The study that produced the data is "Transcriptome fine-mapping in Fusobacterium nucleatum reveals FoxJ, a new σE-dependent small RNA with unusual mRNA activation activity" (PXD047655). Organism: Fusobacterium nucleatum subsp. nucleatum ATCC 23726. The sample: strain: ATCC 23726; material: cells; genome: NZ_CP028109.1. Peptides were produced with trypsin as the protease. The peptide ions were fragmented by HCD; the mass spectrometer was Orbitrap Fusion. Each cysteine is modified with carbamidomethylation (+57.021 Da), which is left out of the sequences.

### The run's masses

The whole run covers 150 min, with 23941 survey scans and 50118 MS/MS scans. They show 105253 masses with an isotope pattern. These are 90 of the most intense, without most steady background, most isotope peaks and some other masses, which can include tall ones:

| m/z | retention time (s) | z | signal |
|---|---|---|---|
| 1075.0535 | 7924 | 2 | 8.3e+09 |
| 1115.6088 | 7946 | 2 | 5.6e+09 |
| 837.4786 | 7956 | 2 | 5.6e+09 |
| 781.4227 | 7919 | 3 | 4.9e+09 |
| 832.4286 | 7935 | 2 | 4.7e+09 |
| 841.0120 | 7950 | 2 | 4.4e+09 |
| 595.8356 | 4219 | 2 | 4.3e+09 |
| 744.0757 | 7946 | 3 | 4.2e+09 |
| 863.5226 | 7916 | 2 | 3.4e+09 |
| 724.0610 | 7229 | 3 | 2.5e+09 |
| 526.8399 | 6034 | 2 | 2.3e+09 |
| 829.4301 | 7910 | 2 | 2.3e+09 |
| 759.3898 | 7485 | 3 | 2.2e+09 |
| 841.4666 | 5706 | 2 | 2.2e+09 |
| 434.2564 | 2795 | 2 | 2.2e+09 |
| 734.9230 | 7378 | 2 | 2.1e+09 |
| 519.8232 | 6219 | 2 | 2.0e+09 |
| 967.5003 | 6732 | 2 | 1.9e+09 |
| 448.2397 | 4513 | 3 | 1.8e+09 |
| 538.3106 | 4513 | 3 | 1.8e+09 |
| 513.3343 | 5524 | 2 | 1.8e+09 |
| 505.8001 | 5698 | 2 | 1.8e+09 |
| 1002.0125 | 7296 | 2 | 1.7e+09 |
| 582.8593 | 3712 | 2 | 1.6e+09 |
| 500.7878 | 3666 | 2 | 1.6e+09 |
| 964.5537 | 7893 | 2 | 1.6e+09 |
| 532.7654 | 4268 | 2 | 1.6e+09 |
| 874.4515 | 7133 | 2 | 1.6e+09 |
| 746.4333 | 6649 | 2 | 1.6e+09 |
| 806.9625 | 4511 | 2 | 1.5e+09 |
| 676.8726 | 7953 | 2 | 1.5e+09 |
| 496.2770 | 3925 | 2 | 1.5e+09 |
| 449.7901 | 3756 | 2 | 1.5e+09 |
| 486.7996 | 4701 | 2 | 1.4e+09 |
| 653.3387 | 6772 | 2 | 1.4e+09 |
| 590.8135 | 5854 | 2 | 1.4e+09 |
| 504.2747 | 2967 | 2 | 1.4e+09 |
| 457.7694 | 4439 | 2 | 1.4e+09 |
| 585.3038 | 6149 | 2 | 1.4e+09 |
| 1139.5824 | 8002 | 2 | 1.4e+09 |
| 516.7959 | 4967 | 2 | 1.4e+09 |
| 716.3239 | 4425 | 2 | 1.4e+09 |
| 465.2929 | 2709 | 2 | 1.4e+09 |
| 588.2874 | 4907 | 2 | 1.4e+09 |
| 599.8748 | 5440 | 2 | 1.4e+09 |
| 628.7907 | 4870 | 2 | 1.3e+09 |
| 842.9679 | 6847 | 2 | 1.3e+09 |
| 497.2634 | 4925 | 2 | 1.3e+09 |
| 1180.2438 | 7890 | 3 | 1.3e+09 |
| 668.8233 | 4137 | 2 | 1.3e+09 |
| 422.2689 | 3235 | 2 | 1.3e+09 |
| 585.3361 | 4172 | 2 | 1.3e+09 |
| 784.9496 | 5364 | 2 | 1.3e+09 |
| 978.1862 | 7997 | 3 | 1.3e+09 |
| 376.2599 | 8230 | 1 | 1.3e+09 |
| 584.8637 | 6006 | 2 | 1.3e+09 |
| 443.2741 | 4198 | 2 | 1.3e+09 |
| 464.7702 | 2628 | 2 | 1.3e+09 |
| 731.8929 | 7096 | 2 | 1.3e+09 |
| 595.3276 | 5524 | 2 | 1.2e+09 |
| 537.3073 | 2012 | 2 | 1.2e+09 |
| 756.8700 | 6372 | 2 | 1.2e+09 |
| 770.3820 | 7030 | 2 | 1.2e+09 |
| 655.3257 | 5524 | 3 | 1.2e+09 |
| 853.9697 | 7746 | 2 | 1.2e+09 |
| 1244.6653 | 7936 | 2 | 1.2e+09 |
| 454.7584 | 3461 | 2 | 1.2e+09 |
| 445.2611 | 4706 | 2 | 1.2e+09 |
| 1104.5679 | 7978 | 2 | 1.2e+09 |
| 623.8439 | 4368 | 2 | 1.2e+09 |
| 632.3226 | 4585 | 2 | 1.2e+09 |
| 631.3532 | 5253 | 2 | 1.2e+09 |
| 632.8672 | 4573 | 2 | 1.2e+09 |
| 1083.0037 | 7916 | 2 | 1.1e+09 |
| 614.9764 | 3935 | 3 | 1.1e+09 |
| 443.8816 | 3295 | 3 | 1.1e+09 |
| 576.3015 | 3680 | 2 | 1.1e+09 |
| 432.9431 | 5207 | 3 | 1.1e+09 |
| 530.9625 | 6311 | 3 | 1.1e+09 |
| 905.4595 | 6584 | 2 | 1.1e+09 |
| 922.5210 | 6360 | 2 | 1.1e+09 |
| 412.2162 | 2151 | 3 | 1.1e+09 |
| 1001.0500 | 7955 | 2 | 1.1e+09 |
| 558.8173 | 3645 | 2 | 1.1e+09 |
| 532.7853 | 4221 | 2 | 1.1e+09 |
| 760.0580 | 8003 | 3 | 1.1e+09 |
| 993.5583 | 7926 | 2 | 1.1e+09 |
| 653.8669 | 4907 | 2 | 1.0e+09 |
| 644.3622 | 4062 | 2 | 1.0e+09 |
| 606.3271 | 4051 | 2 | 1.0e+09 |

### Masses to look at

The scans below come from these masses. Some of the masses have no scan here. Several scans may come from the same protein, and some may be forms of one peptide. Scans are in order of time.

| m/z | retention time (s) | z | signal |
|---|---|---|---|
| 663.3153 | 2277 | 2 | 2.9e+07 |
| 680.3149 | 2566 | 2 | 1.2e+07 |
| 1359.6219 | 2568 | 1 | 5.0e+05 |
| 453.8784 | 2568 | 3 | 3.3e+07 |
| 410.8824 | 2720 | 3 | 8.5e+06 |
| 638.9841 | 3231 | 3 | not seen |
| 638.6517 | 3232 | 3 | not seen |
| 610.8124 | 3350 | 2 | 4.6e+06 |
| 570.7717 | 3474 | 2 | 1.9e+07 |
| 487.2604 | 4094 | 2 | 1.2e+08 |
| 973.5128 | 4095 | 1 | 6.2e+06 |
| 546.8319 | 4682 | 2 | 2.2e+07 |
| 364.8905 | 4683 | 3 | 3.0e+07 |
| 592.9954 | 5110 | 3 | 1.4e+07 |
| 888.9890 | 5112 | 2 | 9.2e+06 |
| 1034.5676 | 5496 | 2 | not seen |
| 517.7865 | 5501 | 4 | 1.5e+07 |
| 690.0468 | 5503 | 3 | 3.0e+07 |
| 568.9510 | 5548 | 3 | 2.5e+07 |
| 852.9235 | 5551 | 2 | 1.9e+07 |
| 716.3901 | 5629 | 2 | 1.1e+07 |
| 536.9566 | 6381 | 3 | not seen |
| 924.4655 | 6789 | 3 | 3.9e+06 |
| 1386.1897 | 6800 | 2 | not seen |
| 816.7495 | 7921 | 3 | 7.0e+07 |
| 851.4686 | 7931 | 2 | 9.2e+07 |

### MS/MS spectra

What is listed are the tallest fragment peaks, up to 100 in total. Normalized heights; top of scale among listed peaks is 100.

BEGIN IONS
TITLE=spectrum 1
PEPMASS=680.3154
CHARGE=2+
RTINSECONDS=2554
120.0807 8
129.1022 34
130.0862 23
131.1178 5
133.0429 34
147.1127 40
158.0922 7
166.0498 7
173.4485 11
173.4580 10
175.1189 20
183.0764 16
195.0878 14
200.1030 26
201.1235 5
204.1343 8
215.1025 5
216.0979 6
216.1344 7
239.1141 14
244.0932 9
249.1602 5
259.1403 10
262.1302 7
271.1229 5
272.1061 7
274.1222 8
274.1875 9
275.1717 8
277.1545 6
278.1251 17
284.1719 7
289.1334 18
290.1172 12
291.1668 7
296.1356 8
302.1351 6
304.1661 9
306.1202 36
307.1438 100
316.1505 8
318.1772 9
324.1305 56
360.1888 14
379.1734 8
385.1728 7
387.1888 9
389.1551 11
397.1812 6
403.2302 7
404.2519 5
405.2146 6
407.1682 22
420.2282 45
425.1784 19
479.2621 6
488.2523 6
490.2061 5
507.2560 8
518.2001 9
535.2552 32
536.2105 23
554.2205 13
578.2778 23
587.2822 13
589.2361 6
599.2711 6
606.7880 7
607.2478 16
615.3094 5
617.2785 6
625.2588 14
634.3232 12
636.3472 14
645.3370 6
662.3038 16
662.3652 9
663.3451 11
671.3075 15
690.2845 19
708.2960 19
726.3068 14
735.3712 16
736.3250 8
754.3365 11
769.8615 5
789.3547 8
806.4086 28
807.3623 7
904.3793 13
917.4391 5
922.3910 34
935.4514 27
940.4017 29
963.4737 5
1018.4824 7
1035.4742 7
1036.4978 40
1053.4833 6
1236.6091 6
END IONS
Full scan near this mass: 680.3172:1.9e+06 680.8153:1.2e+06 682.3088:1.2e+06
Assignment: EGHTEATVDLCK
Chance of being right: 99%
Other contenders: none
Fragment assignments: y1 147.1127; y2 307.1438; y3 420.2282; y4 535.2552; y5 634.3232; y6 735.3712; y7 806.4086; y8 935.4514; y9 1036.4978; y10(2+) 587.2822; b3 324.1305; b4 425.1784; b5 554.2205; b6 625.2588; b7 726.3068; b9 940.4017; b10 1053.4833; y1-H2O 129.1022; y1-NH3 130.0862; y2-H2O 289.1334; y2-NH3 290.1172; y8-H2O 917.4391; y9-H2O 1018.4824; y10-H2O(2+) 578.2778; y11-H2O(2+) 606.7880; b3-H2O 306.1202; b4-H2O 407.1682; b5-H2O 536.2105; b6-H2O 607.2478; b7-H2O 708.2960; b8-H2O 807.3623; b9-H2O 922.3910; b10-H2O 1035.4742; a3 296.1356; a4 397.1812; precursor-H2O(2+) 671.3075; internal GH 195.0878; internal TV 201.1235; internal VD 215.1025; internal HT 239.1141; internal LC 274.1222; internal TEA 302.1351; internal TVD 316.1505; internal ATVD 387.1888; imm(C(cam)) 133.0429

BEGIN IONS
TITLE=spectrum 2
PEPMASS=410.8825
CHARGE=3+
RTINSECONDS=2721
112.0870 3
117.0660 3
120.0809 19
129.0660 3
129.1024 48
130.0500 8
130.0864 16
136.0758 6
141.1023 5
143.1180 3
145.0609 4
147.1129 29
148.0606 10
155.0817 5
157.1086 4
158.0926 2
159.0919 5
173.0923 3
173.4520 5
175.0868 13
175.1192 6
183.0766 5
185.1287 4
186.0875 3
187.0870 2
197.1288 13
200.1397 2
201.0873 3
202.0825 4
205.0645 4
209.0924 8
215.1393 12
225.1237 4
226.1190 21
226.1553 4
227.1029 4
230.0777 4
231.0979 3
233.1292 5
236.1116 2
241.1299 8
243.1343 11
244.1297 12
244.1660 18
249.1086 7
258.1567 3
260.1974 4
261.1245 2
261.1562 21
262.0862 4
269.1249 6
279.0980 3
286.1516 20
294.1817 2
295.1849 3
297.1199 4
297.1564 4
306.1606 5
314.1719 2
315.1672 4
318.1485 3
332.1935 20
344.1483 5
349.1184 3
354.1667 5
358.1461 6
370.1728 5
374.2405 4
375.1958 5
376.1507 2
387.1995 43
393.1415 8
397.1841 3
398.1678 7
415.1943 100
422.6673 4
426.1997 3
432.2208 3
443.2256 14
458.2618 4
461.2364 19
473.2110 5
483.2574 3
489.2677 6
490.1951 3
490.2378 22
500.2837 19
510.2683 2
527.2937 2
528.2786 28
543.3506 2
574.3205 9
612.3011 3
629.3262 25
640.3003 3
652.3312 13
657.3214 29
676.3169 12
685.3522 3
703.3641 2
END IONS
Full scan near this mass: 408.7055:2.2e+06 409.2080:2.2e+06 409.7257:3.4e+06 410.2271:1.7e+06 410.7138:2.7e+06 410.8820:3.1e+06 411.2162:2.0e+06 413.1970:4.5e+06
Assignment: REEIEIEANK
Chance of being right: 99%
Other contenders: none
Fragment assignments: y1 147.1129; y2 261.1562; y3 332.1935; y4 461.2364; y5 574.3205; y6 703.3641; b2 286.1516; b3 415.1943; b4 528.2786; b5 657.3214; y1-H2O 129.1024; y1-NH3 130.0864; y2-NH3 244.1297; y3-NH3 315.1672; y4-H2O 443.2256; y6-H2O 685.3522; b2-NH3 269.1249; b3-H2O 397.1841; b3-NH3 398.1678; b4-H2O 510.2683; b5-NH3 640.3003; a2 258.1567; a3 387.1995; a4 500.2837; a5 629.3262; internal AN-CO 158.0926; internal EA-CO 173.0923; internal EA-H2O 183.0766; internal AN 186.0875; internal EA 201.0873; internal EI-CO 215.1393; internal EI-H2O 225.1237; internal EI 243.1343; internal IEA 314.1719; imm(R-NH3) 112.0870

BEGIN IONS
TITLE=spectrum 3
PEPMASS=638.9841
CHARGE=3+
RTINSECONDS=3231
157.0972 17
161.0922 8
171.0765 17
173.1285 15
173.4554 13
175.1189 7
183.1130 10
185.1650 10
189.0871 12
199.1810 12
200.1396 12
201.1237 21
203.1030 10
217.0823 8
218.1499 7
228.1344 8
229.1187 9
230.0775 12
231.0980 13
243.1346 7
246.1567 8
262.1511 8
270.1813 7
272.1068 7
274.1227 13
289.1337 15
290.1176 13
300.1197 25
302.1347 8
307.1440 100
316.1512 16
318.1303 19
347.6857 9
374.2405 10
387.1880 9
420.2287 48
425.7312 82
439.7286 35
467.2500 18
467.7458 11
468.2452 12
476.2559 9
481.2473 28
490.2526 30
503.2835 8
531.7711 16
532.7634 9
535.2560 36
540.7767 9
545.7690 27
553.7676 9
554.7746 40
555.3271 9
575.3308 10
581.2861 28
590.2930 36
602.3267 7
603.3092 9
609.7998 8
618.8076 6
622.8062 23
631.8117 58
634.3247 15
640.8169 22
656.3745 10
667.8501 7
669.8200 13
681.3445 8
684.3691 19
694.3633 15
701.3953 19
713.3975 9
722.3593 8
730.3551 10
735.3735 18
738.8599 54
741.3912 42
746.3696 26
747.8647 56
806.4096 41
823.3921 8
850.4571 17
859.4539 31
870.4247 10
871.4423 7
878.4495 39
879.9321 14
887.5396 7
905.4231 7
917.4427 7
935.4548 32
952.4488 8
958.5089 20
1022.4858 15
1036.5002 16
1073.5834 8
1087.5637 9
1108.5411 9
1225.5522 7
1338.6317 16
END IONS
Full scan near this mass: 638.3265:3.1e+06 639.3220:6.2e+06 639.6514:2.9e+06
Assignment: GVLEREGHTEATVDLCK picked at isotope +1
Chance of being right: 99%
Other contenders: none
Fragment assignments: y2 307.1440; y3 420.2287; y4 535.2560; y5 634.3247; y6 735.3735; y7 806.4096; y8 935.4548; y9 1036.5002; b2 157.0972; b3 270.1813; b5 555.3271; b6 684.3691; b7 741.3912; b8 878.4495; b8(2+) 439.7286; b9(2+) 490.2526; b10 1108.5411; b10(2+) 554.7746; b11(2+) 590.2930; b12(2+) 640.8169; b14(2+) 747.8647; y2-H2O 289.1337; y2-NH3 290.1176; y8-H2O 917.4427; y15-H2O(2+) 870.4247; b9-H2O(2+) 481.2473; b10-H2O(2+) 545.7690; b11-H2O(2+) 581.2861; b12-H2O(2+) 631.8117; b13-H2O(2+) 681.3445; b14-H2O(2+) 738.8599; a6 656.3745; a7 713.3975; a8 850.4571; internal TV-CO 173.1285; internal TV-H2O 183.1130; internal TV 201.1237; internal TE-CO 203.1030; internal DL 229.1187; internal TE 231.0980; internal LE 243.1346; internal LC 274.1227; internal TEA 302.1347; internal TVD 316.1512; internal ATVD 387.1880

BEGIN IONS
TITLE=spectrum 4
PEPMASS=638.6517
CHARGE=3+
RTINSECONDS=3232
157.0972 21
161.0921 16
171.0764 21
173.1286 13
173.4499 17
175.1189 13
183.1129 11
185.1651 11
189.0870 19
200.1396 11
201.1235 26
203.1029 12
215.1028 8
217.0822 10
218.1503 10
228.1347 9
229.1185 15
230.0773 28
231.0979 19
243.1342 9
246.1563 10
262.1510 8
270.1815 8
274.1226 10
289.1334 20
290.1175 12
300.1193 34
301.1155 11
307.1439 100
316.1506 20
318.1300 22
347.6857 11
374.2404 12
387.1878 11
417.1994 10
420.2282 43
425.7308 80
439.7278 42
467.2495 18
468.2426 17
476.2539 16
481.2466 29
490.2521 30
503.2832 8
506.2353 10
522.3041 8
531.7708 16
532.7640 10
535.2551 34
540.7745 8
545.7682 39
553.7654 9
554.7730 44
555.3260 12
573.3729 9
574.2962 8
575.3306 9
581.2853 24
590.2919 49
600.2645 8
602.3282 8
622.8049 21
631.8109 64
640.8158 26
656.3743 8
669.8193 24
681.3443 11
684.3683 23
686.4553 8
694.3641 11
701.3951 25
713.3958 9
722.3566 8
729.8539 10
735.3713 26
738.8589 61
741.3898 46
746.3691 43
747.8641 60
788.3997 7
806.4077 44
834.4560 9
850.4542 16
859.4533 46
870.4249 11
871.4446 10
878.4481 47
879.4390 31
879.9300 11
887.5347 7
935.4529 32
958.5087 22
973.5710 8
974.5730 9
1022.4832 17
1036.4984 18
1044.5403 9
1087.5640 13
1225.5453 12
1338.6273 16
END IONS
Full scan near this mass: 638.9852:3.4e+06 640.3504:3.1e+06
Relative to scan 1, the neutral mass is about 554.32 Da heavier. The peaks in common include that scan's y2, y3, y4, y6, y7, y8 and y9. Moved by the same mass: that scan's b3 to 878.4481 (b8 here).
Assignment: GVLEREGHTEATVDLCK
Chance of being right: 99%
Other contenders: none
Fragment assignments: y2 307.1439; y3 420.2282; y4 535.2551; y6 735.3713; y7 806.4077; y8 935.4529; y9 1036.4984; b2 157.0972; b3 270.1815; b5 555.3260; b6 684.3683; b7 741.3898; b8 878.4481; b8(2+) 439.7278; b9(2+) 490.2521; b10(2+) 554.7730; b11(2+) 590.2919; b12(2+) 640.8158; b14(2+) 747.8641; y2-H2O 289.1334; y2-NH3 290.1175; y7-H2O 788.3997; y15-H2O(2+) 870.4249; b9-H2O(2+) 481.2466; b10-H2O(2+) 545.7682; b11-H2O(2+) 581.2853; b12-H2O(2+) 631.8109; b13-H2O(2+) 681.3443; b14-H2O(2+) 738.8589; a6 656.3743; a7 713.3958; a8 850.4542; internal TV-CO 173.1286; internal TV-H2O 183.1129; internal TV 201.1235; internal TE-CO 203.1029; internal VD 215.1028; internal DL 229.1185; internal TE 231.0979; internal LE 243.1342; internal LC 274.1226; internal TVD 316.1506; internal ATVD 387.1878

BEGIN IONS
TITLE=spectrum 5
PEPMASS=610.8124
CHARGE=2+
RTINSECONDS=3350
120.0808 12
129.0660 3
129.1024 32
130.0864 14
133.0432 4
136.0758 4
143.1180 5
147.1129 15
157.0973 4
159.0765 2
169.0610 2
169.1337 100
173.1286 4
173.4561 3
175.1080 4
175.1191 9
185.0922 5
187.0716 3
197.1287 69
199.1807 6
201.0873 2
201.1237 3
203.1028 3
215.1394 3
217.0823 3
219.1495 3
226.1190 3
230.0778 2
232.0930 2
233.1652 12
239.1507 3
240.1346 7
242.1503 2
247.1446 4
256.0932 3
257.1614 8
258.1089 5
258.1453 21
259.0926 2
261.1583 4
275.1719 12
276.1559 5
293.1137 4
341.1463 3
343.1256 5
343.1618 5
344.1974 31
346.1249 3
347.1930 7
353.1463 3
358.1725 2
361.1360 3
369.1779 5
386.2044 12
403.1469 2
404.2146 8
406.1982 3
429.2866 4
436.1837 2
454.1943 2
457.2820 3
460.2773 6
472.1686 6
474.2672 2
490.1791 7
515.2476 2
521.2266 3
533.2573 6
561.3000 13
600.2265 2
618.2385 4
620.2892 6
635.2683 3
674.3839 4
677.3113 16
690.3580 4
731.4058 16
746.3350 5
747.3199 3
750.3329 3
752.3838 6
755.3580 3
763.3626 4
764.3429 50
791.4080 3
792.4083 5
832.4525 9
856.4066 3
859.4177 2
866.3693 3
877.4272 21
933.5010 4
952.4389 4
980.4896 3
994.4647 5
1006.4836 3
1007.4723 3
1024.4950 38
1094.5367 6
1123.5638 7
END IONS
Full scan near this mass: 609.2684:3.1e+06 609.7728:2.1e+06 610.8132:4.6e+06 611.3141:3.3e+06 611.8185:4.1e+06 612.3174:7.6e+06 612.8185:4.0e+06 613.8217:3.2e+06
Assignment: PVFISGSEEQK
Chance of being right: 90%
Other contenders: none
Fragment assignments: y1 147.1129; y2 275.1719; y3 404.2146; y4 533.2573; y5 620.2892; y6 677.3113; y7 764.3429; y8 877.4272; y9 1024.4950; y10 1123.5638; b2 197.1287; b3 344.1974; b4 457.2820; y1-H2O 129.1024; y1-NH3 130.0864; y2-H2O 257.1614; y2-NH3 258.1453; y3-H2O 386.2044; y4-H2O 515.2476; y7-H2O 746.3350; y7-NH3 747.3199; y8-H2O 859.4177; y9-H2O 1006.4836; y9-NH3 1007.4723; a2 169.1337; a4 429.2866; internal IS-CO 173.1286; internal IS 201.1237; internal SE 217.0823; internal VF-CO 219.1495; internal SGS 232.0930; internal FI-CO 233.1652; internal VF 247.1446; internal EQ 258.1089; internal EE 259.0926; internal FI 261.1583; internal SEE 346.1249; internal SGSE 361.1360; internal GSEE 403.1469; imm(F) 120.0808

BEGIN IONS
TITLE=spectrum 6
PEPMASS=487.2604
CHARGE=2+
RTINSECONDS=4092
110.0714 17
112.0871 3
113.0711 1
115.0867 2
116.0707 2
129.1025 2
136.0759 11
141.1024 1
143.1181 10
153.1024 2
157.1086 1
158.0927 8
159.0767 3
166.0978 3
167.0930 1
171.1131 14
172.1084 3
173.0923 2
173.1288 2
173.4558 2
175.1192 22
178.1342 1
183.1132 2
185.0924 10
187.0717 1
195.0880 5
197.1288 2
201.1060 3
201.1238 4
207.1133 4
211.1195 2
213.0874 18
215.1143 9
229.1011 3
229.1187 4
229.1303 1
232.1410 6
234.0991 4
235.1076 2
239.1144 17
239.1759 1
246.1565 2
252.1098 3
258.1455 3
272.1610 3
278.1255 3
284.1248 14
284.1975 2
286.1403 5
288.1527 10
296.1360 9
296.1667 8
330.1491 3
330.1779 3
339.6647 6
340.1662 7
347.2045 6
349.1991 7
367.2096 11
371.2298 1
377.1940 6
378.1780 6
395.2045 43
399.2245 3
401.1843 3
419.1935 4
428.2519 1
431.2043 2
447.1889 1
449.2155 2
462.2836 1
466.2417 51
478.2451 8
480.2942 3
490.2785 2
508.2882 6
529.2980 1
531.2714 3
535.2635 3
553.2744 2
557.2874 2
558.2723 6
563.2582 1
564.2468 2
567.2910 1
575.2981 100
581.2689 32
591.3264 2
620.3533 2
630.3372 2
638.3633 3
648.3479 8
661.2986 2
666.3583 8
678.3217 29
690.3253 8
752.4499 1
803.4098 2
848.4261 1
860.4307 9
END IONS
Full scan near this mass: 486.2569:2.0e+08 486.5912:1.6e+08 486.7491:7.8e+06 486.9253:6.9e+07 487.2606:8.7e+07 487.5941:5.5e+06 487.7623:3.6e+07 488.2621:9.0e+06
Assignment: LGLDPMTAR
Chance of being right: 99%
Other contenders: none
Fragment assignments: y1 175.1192; y2 246.1565; y3 347.2045; y4 478.2451; y5 575.2981; y5(2+) 288.1527; y6 690.3253; y7 803.4098; y8 860.4307; b2 171.1131; b3 284.1975; b4 399.2245; y1-H2O 157.1086; y1-NH3 158.0927; y2-NH3 229.1303; y3-NH3 330.1779; y5-H2O 557.2874; y5-NH3 558.2723; b2-H2O 153.1024; a2 143.1181; a4 371.2298; internal GLD 286.1403; internal PMT 330.1491; internal PMTA 401.1843; imm(R-NH3) 112.0871

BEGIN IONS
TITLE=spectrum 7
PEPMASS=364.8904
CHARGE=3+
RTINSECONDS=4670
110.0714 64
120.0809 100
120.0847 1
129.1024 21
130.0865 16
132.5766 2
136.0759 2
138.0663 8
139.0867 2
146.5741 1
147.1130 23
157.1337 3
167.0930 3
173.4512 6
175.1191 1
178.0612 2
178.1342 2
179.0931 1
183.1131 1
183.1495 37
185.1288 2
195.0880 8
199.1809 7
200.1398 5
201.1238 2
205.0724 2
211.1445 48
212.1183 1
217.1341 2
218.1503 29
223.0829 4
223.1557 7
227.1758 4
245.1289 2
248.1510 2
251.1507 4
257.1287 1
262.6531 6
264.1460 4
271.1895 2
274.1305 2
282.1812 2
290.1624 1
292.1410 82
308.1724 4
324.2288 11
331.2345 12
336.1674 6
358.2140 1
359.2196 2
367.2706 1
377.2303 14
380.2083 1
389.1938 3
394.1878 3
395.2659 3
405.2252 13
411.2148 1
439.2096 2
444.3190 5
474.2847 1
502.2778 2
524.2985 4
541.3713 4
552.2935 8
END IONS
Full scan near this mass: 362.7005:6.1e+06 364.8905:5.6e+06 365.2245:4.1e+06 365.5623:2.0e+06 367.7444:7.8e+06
Assignment: PGHIFPLIAK
Chance of being right: 99%
Other contenders: none
Fragment assignments: y1 147.1130; y2 218.1503; y3 331.2345; y4 444.3190; y5 541.3713; y5(2+) 271.1895; b3 292.1410; b3(2+) 146.5741; b4 405.2252; b5 552.2935; y1-H2O 129.1024; y1-NH3 130.0865; y2-H2O 200.1398; y2-NH3 201.1238; b3-H2O 274.1305; a3 264.1460; a4 377.2303; a5 524.2985; precursor-NH3(3+) 359.2196; internal IA-CO 157.1337; internal GH-CO 167.0930; internal PL-CO 183.1495; internal IA 185.1288; internal GH 195.0880; internal LI-CO 199.1809; internal PL 211.1445; internal FP-CO 217.1341; internal HI-CO 223.1557; internal LI 227.1758; internal FP 245.1289; internal HI 251.1507; internal GHI 308.1724; internal PLI 324.2288; internal IFP 358.2140; internal PLIA 395.2659; imm(H) 110.0714; imm(F) 120.0809

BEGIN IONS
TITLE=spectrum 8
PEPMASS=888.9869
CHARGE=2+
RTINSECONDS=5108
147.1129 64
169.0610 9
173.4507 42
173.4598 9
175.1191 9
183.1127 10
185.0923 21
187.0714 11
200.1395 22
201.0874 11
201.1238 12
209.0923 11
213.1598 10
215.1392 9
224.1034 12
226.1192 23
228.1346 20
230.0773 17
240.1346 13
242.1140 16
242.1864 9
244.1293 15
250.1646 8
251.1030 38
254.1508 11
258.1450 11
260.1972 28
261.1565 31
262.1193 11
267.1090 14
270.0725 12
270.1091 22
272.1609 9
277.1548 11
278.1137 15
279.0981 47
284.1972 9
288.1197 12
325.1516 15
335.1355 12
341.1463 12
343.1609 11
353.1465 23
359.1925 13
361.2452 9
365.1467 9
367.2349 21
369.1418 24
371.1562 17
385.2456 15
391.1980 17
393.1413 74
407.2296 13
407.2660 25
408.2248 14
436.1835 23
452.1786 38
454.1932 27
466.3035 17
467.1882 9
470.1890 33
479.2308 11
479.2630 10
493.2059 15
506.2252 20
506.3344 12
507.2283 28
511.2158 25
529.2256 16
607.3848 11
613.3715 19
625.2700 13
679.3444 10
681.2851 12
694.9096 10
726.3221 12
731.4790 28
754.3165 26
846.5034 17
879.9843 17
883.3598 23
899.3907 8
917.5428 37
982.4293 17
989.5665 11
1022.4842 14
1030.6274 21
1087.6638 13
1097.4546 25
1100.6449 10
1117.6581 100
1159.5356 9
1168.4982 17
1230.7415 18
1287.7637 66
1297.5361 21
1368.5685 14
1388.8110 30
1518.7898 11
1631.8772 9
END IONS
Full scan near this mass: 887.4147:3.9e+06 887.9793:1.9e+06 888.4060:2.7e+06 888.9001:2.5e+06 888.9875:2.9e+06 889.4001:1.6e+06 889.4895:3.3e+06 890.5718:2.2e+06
Assignment: EGTTTGISIADRLTTIK
Chance of being right: 99%
Other contenders: none
Fragment assignments: y1 147.1129; y2 260.1972; y3 361.2452; y6 731.4790; y7 846.5034; y8 917.5428; y9 1030.6274; y10 1117.6581; y11 1230.7415; y12 1287.7637; y13 1388.8110; y13(2+) 694.9096; b2 187.0714; b3 288.1197; y2-H2O 242.1864; b2-H2O 169.0610; b3-H2O 270.1091; b4-H2O 371.1562; b6-H2O 529.2256; precursor-H2O(2+) 879.9843; internal GIS-H2O 240.1346; internal TGI-H2O 254.1508; internal GIS 258.1450; internal TGI 272.1609; internal TGIS 359.1925; internal ISIA 385.2456

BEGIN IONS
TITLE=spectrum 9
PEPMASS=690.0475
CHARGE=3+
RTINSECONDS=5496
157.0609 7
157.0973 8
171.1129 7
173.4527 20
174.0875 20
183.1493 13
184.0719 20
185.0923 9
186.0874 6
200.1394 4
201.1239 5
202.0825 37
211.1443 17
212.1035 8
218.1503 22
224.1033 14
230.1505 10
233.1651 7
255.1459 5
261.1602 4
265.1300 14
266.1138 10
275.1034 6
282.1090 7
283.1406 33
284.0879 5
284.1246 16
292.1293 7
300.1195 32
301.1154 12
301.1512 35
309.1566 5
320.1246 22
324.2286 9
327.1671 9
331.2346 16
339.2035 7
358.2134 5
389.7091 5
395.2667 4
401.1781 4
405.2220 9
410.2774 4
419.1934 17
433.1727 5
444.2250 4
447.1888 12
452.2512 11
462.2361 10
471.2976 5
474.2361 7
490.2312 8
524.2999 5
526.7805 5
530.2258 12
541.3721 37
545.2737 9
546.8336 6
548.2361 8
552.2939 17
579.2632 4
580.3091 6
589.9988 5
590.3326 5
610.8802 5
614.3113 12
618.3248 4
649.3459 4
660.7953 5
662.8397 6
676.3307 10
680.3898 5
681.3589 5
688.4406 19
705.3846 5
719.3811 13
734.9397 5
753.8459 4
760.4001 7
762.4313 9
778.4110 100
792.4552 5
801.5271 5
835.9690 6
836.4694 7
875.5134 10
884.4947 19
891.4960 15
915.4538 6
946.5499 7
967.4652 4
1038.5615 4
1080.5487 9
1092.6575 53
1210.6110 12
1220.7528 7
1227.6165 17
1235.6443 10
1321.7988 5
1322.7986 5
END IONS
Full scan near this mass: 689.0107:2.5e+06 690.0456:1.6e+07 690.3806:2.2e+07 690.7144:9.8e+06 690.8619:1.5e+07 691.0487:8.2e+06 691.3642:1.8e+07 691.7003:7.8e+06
Relative to scan 7, this peptide measures about 975.47 Da heavier. The peaks in common include scan 7's y2, y3 and y5.
Assignment: NSVPSDFTKPGHIFPLIAK
Chance of being right: 99%
Other contenders: none
Fragment assignments: y2 218.1503; y3 331.2346; y5 541.3721; y6 688.4406; y7 801.5271; y10 1092.6575; y10(2+) 546.8336; y11 1220.7528; y11(2+) 610.8802; y12 1321.7988; y13(2+) 734.9397; y14(2+) 792.4552; y15(2+) 835.9690; y16(2+) 884.4947; y16(3+) 589.9988; b2 202.0825; b3 301.1512; y2-H2O 200.1394; y2-NH3 201.1239; b2-H2O 184.0719; b3-H2O 283.1406; b3-NH3 284.1246; a2 174.0875; internal PSD-H2O 282.1090; internal PSD 300.1195; internal PLI 324.2286; internal IFP 358.2134; internal PLIA 395.2667; internal PGHI 405.2220; internal PSDF 447.1888; internal IFPL 471.2976; internal PSDFT 548.2361; internal PGHIF 552.2939; internal PGHIFP 649.3459; internal PSDFTK 676.3307; y16(3+)+i 590.3326; y15(2+)+i 836.4694; y12+i 1322.7986
Likely co-fragmented peptide: GIDGFIPTQFASK/2 at m/z 690.86, with b2 171.1129; y4 452.2512; b5 490.2312; y5 580.3091; y6 681.3589; y7 778.4110; y8 891.4960; y9 1038.5615; y11 1210.6110

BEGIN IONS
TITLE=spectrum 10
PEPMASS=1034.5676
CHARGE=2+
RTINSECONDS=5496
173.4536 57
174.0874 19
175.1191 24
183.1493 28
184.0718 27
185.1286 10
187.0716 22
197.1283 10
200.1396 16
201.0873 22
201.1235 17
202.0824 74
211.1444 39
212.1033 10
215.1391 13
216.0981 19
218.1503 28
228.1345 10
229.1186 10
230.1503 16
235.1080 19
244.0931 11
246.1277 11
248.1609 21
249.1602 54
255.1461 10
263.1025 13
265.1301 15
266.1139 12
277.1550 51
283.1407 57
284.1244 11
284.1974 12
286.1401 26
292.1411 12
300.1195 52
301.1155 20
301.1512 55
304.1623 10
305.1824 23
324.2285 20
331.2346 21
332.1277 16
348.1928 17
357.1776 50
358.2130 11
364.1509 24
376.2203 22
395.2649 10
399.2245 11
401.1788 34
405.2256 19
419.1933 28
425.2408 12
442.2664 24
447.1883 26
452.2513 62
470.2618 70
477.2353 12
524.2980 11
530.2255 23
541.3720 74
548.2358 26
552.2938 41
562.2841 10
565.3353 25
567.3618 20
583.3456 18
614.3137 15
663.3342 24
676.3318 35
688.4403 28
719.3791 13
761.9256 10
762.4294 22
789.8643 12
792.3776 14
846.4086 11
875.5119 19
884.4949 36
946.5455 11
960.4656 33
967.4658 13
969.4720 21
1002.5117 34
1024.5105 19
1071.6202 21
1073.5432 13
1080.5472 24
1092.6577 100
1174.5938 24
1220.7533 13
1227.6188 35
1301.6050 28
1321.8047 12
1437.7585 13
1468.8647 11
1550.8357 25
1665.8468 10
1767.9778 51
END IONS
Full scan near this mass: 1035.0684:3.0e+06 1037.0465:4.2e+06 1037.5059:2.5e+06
Same neutral mass as scan 9, at another charge and at about the same time. Shared peaks include that scan's y2, y3, y5, y6, y10, y11, y12 and y16(2+).
Assignment: NSVPSDFTKPGHIFPLIAK
Chance of being right: 99%
Other contenders: none
Fragment assignments: y2 218.1503; y3 331.2346; y5 541.3720; y6 688.4403; y10 1092.6577; y11 1220.7533; y12 1321.8047; y13 1468.8647; y16 1767.9778; y16(2+) 884.4949; b2 202.0824; b3 301.1512; y2-H2O 200.1396; y2-NH3 201.1235; b2-H2O 184.0718; b3-H2O 283.1407; b3-NH3 284.1244; a2 174.0874; internal PGH 292.1411; internal PSD 300.1195; internal PLI 324.2285; internal IFP 358.2130; internal DFT 364.1509; internal PLIA 395.2649; internal PGHI 405.2256; internal PSDF 447.1883; internal PSDFT 548.2358; internal PGHIF 552.2938; internal PSDFTK 676.3318

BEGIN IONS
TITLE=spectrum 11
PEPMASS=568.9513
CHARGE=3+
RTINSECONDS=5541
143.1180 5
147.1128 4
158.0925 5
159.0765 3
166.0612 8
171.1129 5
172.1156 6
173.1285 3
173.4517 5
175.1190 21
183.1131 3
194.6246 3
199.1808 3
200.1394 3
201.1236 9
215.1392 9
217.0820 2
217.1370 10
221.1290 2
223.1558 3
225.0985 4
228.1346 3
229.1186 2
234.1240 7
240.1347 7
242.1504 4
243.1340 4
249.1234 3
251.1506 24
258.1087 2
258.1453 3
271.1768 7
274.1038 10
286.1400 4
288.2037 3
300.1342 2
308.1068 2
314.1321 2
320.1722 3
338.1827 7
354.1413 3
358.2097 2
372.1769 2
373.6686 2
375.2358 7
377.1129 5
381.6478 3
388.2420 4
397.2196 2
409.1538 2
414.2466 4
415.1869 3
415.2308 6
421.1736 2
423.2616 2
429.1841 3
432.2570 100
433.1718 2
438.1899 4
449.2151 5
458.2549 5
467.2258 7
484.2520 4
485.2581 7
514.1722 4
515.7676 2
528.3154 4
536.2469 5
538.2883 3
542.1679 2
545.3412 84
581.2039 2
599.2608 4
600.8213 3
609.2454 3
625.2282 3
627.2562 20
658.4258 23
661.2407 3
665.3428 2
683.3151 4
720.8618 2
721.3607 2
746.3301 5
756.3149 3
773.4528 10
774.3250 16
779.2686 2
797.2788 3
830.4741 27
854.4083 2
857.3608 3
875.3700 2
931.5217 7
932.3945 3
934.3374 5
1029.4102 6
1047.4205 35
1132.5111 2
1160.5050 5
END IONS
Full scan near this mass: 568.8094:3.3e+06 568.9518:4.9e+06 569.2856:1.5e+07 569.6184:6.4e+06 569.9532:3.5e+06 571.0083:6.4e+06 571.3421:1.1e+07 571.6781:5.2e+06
Assignment: IHSECFTGDILGSLR
Chance of being right: 99%
Other contenders: none
Fragment assignments: y1 175.1190; y2 288.2037; y3 375.2358; y4 432.2570; y5 545.3412; y6 658.4258; y7 773.4528; y8 830.4741; y9 931.5217; b2 251.1506; b3 338.1827; b4 467.2258; b5 627.2562; b5(2+) 314.1321; b6 774.3250; b7 875.3700; b7(2+) 438.1899; b8 932.3945; b9 1047.4205; b10 1160.5050; y1-NH3 158.0925; y2-NH3 271.1768; y3-NH3 358.2097; y4-H2O 414.2466; y4-NH3 415.2308; y5-NH3 528.3154; b3-H2O 320.1722; b4-H2O 449.2151; b5-H2O 609.2454; b6-H2O 756.3149; b7-H2O 857.3608; b7-H2O(2+) 429.1841; b9-H2O 1029.4102; a2 223.1558; a5 599.2608; a6 746.3301; a10 1132.5111; internal LG-CO 143.1180; internal TG 159.0765; internal LG 171.1129; internal SL-CO 173.1285; internal SL-H2O 183.1131; internal SL 201.1236; internal SE 217.0820; internal FT-CO 221.1290; internal HS 225.0985; internal DI 229.1186; internal LGS-H2O 240.1347; internal FT 249.1234; internal LGS 258.1453; internal TGD 274.1038; internal GDI 286.1400; internal CF 308.1068; internal HSE 354.1413; internal SEC 377.1129; internal CFT 409.1538; internal FTGD 421.1736; internal HSEC 514.1722

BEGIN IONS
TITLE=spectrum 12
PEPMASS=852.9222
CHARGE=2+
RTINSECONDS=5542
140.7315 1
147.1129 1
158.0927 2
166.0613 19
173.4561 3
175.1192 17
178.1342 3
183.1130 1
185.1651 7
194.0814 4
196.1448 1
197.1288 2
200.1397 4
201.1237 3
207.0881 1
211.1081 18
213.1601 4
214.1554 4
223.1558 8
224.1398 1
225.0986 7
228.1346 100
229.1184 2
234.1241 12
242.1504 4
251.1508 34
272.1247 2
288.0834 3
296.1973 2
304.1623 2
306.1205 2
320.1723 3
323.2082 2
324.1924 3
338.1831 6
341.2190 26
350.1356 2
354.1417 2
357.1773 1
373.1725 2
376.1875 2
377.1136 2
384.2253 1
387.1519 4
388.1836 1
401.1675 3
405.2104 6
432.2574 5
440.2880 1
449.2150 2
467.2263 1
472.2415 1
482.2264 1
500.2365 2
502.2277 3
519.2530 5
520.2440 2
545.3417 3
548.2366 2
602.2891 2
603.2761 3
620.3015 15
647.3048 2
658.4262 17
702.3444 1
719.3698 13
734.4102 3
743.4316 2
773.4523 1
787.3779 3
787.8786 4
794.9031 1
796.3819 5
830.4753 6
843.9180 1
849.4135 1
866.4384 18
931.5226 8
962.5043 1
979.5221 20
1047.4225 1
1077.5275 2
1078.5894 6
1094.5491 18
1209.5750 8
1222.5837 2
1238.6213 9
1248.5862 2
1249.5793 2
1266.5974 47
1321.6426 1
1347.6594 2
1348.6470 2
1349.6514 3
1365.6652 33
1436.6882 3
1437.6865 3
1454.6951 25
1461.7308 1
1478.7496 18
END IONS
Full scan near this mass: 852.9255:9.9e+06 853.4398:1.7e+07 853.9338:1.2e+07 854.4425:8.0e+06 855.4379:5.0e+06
Same neutral mass as scan 11, in a different charge state and at about the same time. The peaks in common include that scan's b9, y1, y4, y5, y6, y7, y8 and y9.
Assignment: IHSECFTGDILGSLR
Chance of being right: 99%
Other contenders: none
Fragment assignments: y1 175.1192; y4 432.2574; y5 545.3417; y6 658.4262; y7 773.4523; y8 830.4753; y9 931.5226; y10 1078.5894; y11 1238.6213; y13 1454.6951; y14(2+) 796.3819; b2 251.1508; b3 338.1831; b4 467.2263; b9 1047.4225; y1-NH3 158.0927; y12-H2O 1349.6514; y13-H2O 1436.6882; y14-H2O(2+) 787.3779; b3-H2O 320.1723; b4-H2O 449.2150; a2 223.1558; precursor-H2O(2+) 843.9180; internal HSE 354.1417; internal SEC 377.1136; y14-H2O(2+)+i 787.8786; y13-H2O+i 1437.6865

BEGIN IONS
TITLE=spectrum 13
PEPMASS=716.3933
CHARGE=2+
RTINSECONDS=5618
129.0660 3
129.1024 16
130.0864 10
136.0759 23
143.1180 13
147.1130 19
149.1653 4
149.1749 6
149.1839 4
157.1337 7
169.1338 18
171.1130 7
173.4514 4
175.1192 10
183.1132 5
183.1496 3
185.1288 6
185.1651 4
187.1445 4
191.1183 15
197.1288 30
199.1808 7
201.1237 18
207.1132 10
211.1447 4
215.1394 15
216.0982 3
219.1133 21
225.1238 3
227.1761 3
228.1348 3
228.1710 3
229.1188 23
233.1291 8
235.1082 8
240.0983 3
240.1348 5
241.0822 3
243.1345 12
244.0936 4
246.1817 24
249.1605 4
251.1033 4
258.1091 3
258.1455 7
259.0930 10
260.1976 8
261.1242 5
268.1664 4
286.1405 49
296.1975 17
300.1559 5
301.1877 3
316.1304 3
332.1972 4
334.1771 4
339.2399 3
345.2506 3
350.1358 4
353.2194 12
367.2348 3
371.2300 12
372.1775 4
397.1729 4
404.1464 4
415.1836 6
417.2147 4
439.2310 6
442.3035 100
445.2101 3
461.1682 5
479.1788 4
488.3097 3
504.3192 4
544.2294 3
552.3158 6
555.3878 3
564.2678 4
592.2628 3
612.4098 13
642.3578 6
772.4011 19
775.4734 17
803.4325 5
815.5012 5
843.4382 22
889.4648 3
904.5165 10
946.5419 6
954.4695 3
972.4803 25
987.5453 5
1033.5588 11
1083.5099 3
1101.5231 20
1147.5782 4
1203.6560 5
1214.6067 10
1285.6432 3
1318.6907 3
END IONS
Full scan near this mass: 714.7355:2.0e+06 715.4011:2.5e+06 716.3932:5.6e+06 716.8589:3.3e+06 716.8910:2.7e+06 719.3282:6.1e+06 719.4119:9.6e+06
Assignment: IN[Deamidated]GLEEYGIPVVK
Chance of being right: 99%
Other contenders: none
Fragment assignments: y1 147.1130; y2 246.1817; y3 345.2506; y4 442.3035; y5 555.3878; y6 612.4098; y7 775.4734; y8 904.5165; y9 1033.5588; y11 1203.6560; y12 1318.6907; b2 229.1188; b3 286.1405; y1-H2O 129.1024; y1-NH3 130.0864; y2-H2O 228.1710; a2 201.1237; a3 258.1455; internal GIP 268.1664; internal PVV 296.1975; internal GLE 300.1559; internal YGI 334.1771; internal EYG 350.1358; internal GIPV 367.2348; internal LEE 372.1775; internal N[Deamidated]GLE 415.1836; internal EEYG 479.1788; imm(Y) 136.0759

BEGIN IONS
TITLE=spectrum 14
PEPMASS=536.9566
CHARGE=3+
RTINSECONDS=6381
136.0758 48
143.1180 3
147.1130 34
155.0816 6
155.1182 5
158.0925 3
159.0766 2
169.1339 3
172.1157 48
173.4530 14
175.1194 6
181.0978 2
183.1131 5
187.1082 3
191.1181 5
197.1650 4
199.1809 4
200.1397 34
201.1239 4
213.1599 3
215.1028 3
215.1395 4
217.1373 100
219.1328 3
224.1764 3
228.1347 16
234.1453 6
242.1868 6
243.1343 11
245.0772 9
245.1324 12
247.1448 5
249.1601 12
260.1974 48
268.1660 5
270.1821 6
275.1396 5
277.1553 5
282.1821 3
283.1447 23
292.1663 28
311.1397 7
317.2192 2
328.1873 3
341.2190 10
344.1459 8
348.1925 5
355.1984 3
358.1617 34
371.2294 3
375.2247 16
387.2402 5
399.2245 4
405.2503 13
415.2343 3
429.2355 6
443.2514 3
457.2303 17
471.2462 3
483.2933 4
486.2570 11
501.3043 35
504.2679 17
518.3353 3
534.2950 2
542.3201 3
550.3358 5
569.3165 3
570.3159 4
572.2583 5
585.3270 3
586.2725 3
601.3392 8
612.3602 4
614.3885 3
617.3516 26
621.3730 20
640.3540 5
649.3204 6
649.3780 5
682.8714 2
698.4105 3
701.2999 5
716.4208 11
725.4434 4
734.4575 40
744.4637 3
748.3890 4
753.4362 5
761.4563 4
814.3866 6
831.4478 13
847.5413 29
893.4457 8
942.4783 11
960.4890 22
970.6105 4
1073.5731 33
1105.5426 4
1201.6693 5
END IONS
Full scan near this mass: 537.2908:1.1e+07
Assignment: MIYKIEDVLEDIK
Chance of being right: 99%
Other contenders: none
Fragment assignments: y1 147.1130; y2 260.1974; y3 375.2247; y4 504.2679; y5 617.3516; y6 716.4208; y7 831.4478; y8 960.4890; y9 1073.5731; y10 1201.6693; y10(2+) 601.3392; y11(2+) 682.8714; b2 245.1324; b5 649.3780; b7 893.4457; y2-H2O 242.1868; y4-H2O 486.2570; y6-H2O 698.4105; y8-H2O 942.4783; a2 217.1373; internal DVL 328.1873; internal EDV 344.1459; internal IED 358.1617; internal KIE 371.2294; internal IYK 405.2503; internal IEDV 457.2303; internal LEDI 471.2462; internal IYKI 518.3353; internal YKIE 534.2950; imm(Y) 136.0758
Likely co-fragmented peptide: NLIIAYIVR/2 at m/z 537.84, with y1 175.1194; b2 228.1347; b3 341.2190; y4 550.3358; y5 621.3730; y6 734.4575; y7 847.5413

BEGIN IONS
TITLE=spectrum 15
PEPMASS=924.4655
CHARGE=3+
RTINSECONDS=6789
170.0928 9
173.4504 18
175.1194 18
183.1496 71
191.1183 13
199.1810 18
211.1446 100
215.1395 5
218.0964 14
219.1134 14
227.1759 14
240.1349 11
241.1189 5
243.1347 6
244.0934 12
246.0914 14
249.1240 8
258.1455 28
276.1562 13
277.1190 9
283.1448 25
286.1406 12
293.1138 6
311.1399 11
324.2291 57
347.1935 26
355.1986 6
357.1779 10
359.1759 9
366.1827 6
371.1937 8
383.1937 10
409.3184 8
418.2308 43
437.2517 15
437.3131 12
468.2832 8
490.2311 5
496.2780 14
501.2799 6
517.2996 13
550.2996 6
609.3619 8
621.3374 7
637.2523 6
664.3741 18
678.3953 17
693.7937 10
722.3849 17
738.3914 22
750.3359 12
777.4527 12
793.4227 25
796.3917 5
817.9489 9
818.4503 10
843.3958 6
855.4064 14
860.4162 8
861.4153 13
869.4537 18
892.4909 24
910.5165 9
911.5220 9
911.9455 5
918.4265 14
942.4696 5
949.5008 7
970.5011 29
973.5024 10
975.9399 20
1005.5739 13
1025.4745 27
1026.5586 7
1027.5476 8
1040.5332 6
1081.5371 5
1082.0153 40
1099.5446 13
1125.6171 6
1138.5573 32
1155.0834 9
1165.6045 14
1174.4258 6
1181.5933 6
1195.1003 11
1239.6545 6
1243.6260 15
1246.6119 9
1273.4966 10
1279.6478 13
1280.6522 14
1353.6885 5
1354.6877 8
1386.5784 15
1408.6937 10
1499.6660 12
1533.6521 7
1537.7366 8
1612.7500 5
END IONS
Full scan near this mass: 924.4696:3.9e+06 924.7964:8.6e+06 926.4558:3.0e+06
Assignment: N[Deamidated]GIPLIIVDDENRENEGDLFVAAEK
Chance of being right: 50%
Other contenders: N[Deamidated]GIPLIIVDDENRENEGDIFVAAEK (50%)
Fragment assignments for the first candidate: y2 276.1562; y3 347.1935; y4 418.2308; y5 517.2996; y6 664.3741; y7 777.4527; y9 949.5008; y14(2+) 796.3917; y16(2+) 918.4265; y17(2+) 975.9399; y18(2+) 1025.4745; y19(2+) 1082.0153; y20(2+) 1138.5573; y21(2+) 1195.1003; y22(2+) 1243.6260; b3 286.1406; b4 383.1937; b5 496.2780; b6 609.3619; b16(2+) 911.9455; a3 258.1455; a4 355.1986; a5 468.2832; internal IPL 324.2291; internal VAAE 371.1937; internal IPLI 437.3131

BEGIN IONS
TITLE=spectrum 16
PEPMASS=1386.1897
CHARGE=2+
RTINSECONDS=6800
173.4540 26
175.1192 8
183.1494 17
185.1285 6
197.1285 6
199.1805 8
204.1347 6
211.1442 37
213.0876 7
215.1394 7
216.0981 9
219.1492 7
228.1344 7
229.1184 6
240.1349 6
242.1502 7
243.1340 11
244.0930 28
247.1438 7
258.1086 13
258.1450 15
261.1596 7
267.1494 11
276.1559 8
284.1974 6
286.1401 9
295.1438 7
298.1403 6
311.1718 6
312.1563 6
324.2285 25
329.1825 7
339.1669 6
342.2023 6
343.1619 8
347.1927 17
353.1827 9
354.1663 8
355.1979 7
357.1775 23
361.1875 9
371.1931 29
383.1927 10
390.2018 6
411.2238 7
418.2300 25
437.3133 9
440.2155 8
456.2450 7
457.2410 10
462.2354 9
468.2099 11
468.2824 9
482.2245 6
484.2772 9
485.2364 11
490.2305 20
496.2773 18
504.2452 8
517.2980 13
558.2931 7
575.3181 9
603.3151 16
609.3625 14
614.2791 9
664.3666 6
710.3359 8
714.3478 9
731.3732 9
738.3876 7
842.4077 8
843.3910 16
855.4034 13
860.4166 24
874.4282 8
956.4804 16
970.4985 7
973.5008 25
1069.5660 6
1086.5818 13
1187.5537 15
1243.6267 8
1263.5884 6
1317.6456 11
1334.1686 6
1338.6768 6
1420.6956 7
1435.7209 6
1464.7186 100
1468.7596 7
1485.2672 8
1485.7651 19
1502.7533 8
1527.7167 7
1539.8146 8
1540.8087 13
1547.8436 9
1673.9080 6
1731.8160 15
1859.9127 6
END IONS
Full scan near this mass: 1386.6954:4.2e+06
Assignment: N[Deamidated]GIPLIIVDDENRENEGDLFVAAEK
Chance of being right: 45%
Other contenders: N[Deamidated]GIPLIIVDDENRENEGDIFVAAEK (45%)
Fragment assignments for the first candidate: y2 276.1559; y3 347.1927; y4 418.2300; y5 517.2980; y6 664.3666; y22(2+) 1243.6267; b3 286.1401; b4 383.1927; b5 496.2773; b6 609.3625; y3-H2O 329.1825; a3 258.1450; a4 355.1979; a5 468.2824

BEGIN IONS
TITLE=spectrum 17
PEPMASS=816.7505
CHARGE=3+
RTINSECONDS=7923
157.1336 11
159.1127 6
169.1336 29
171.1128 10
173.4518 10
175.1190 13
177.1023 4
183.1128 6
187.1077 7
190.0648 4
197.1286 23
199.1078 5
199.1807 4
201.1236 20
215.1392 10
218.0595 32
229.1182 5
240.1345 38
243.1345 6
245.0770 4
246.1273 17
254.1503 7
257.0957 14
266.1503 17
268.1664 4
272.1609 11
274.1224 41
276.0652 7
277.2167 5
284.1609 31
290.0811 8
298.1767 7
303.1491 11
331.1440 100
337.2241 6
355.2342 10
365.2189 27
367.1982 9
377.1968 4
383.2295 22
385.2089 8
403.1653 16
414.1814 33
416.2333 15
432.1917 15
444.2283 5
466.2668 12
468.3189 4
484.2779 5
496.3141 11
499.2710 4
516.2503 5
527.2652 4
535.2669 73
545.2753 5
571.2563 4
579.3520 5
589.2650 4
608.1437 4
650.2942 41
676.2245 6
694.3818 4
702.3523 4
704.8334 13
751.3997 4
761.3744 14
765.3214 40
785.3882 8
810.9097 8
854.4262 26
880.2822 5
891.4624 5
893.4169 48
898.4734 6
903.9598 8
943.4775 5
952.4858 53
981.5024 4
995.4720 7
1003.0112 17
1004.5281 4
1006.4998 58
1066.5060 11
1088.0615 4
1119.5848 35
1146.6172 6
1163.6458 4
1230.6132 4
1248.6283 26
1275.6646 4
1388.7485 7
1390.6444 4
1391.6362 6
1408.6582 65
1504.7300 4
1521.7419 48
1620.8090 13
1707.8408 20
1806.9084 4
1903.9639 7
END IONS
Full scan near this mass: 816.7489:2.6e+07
Assignment: ICGLTPVSVICEILKDDGTMAR
Chance of being right: 99%
Other contenders: none
Fragment assignments: y1 175.1190; y3 377.1968; y5 535.2669; y6 650.2942; y7 765.3214; y8 893.4169; y9 1006.4998; y10 1119.5848; y11 1248.6283; y12 1408.6582; y12(2+) 704.8334; y13 1521.7419; y13(2+) 761.3744; y14 1620.8090; y14(2+) 810.9097; y15 1707.8408; y15(2+) 854.4262; y16 1806.9084; y16(2+) 903.9598; y17 1903.9639; y17(2+) 952.4858; y18(2+) 1003.0112; y20(2+) 1088.0615; b2 274.1224; b3 331.1440; b4 444.2283; b5 545.2753; y11-H2O 1230.6132; y12-H2O 1390.6444; y12-NH3 1391.6362; y17-H2O(2+) 943.4775; b5-H2O 527.2652; b16-NH3(2+) 891.4624; a2 246.1273; a3 303.1491; a4 416.2333; internal VS-CO 159.1127; internal PV-CO 169.1336; internal GL 171.1128; internal VS 187.1077; internal CG-CO 190.0648; internal PV 197.1286; internal TP 199.1078; internal LT 215.1392; internal CG 218.0595; internal EI 243.1345; internal GLT-H2O 254.1503; internal PVS-H2O 266.1503; internal GLT 272.1609; internal PVS 284.1609; internal CE 290.0811; internal TPV 298.1767; internal PVSV 383.2295; internal TPVS 385.2089; internal ICE 403.1653; internal CGLT 432.1917; internal PVSVI 496.3141; internal ICEI 516.2503

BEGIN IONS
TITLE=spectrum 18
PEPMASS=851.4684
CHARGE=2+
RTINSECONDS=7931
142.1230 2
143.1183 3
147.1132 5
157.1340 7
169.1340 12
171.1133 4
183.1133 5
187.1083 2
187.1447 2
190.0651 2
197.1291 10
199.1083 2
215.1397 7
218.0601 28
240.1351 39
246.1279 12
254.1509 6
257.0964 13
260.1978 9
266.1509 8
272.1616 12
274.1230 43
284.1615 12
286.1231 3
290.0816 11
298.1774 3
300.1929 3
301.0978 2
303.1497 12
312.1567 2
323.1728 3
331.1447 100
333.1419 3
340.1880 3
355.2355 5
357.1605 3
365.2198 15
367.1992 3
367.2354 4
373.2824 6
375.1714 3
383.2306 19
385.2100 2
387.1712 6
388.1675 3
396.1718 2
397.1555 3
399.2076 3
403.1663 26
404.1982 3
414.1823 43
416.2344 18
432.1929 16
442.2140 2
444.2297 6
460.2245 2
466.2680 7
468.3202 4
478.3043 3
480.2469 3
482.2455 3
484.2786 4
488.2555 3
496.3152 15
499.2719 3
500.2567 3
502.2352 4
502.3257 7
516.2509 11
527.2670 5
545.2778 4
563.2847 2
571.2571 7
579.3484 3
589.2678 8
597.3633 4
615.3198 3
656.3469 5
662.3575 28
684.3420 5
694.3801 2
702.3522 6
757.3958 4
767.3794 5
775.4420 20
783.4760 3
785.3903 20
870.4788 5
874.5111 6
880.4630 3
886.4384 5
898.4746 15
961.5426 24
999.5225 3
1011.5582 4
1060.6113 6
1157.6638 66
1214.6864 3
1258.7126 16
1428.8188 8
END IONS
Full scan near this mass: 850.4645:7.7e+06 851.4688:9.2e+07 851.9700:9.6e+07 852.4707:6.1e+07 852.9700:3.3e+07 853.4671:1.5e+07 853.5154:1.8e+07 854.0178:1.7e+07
Against scan 17, the neutral mass is about 746.31 Da lighter. Recurring here: scan 17's b2, b3, b4 and b5. Shifted by that mass: scan 17's y8 to 147.1132 (y1 here), y9 to 260.1978 (y2 here), y10 to 373.2824 (y3 here), y11 to 502.3257 (y4 here), y12 to 662.3575 (y5 here).
Assignment: ICGLTPVSVICEILK
Chance of being right: 99%
Other contenders: none
Fragment assignments: y1 147.1132; y2 260.1978; y3 373.2824; y4 502.3257; y5 662.3575; y6 775.4420; y7 874.5111; y8 961.5426; y9 1060.6113; y10 1157.6638; y11 1258.7126; y13 1428.8188; b2 274.1230; b3 331.1447; b4 444.2297; b5 545.2778; b5-H2O 527.2670; a2 246.1279; a3 303.1497; a4 416.2344; internal GL-CO 143.1183; internal PV-CO 169.1340; internal GL 171.1133; internal VS 187.1083; internal LT-CO 187.1447; internal CG-CO 190.0651; internal PV 197.1291; internal TP 199.1083; internal LT 215.1397; internal CG 218.0601; internal GLT-H2O 254.1509; internal PVS-H2O 266.1509; internal GLT 272.1616; internal PVS 284.1615; internal CE 290.0816; internal TPV 298.1774; internal SVI 300.1929; internal PVSV 383.2306; internal TPVS 385.2100; internal ICE 403.1663; internal CGLT 432.1929; internal SVIC 460.2245; internal PVSVI 496.3152; internal VICE 502.2352; internal ICEI 516.2509; internal PVSVIC 656.3469

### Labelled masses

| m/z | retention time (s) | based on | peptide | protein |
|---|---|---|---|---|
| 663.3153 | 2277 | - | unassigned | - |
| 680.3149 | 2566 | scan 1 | EGHTEATVDLCK | ribA |
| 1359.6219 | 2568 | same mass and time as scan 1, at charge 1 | EGHTEATVDLCK | ribA |
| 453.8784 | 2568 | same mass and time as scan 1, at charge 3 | EGHTEATVDLCK | ribA |
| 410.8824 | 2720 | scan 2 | REEIEIEANK | ribA |
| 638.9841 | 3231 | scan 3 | GVLEREGHTEATVDLCK picked at isotope +1 | ribA |
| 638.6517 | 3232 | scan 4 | GVLEREGHTEATVDLCK | ribA |
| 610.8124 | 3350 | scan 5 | PVFISGSEEQK | acdA |
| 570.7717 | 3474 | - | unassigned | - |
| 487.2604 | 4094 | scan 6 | LGLDPMTAR | ribA |
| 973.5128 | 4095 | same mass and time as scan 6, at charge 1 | LGLDPMTAR | ribA |
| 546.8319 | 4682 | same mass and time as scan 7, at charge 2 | PGHIFPLIAK | ribA |
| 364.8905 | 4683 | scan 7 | PGHIFPLIAK | ribA |
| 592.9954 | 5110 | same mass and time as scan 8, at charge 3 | EGTTTGISIADRLTTIK | ribA |
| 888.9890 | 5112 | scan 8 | EGTTTGISIADRLTTIK | ribA |
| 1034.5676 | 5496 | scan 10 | NSVPSDFTKPGHIFPLIAK | ribA |
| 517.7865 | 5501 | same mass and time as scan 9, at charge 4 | NSVPSDFTKPGHIFPLIAK | ribA |
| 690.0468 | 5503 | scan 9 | NSVPSDFTKPGHIFPLIAK | ribA |
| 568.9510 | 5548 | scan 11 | IHSECFTGDILGSLR | ribA |
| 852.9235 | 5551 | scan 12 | IHSECFTGDILGSLR | ribA |
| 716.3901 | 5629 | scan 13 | IN[Deamidated]GLEEYGIPVVK | ribA |
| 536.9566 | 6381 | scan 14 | MIYKIEDVLEDIK | ribA |
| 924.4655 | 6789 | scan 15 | N[Deamidated]GIPLIIVDDENRENEGDLFVAAEK (I or L uncertain) | ribA |
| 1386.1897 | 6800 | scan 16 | N[Deamidated]GIPLIIVDDENRENEGDLFVAAEK (I or L uncertain) | ribA |
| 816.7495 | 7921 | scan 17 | ICGLTPVSVICEILKDDGTMAR | ribA |
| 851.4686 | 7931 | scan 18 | ICGLTPVSVICEILK | ribA |

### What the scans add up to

- Scans 1, 2, 3, 4, 6, 7, 8, 9, 10, 11, 12, 13, 14, 15, 16, 17 and 18: 13 peptides of Riboflavin biosynthesis protein RibBA (ribA, D5RAX5). These scans cover residues 1-38, 67-75, 92-108, 114-132, 135-173, 252-266 and 357-379 of its 399 residues.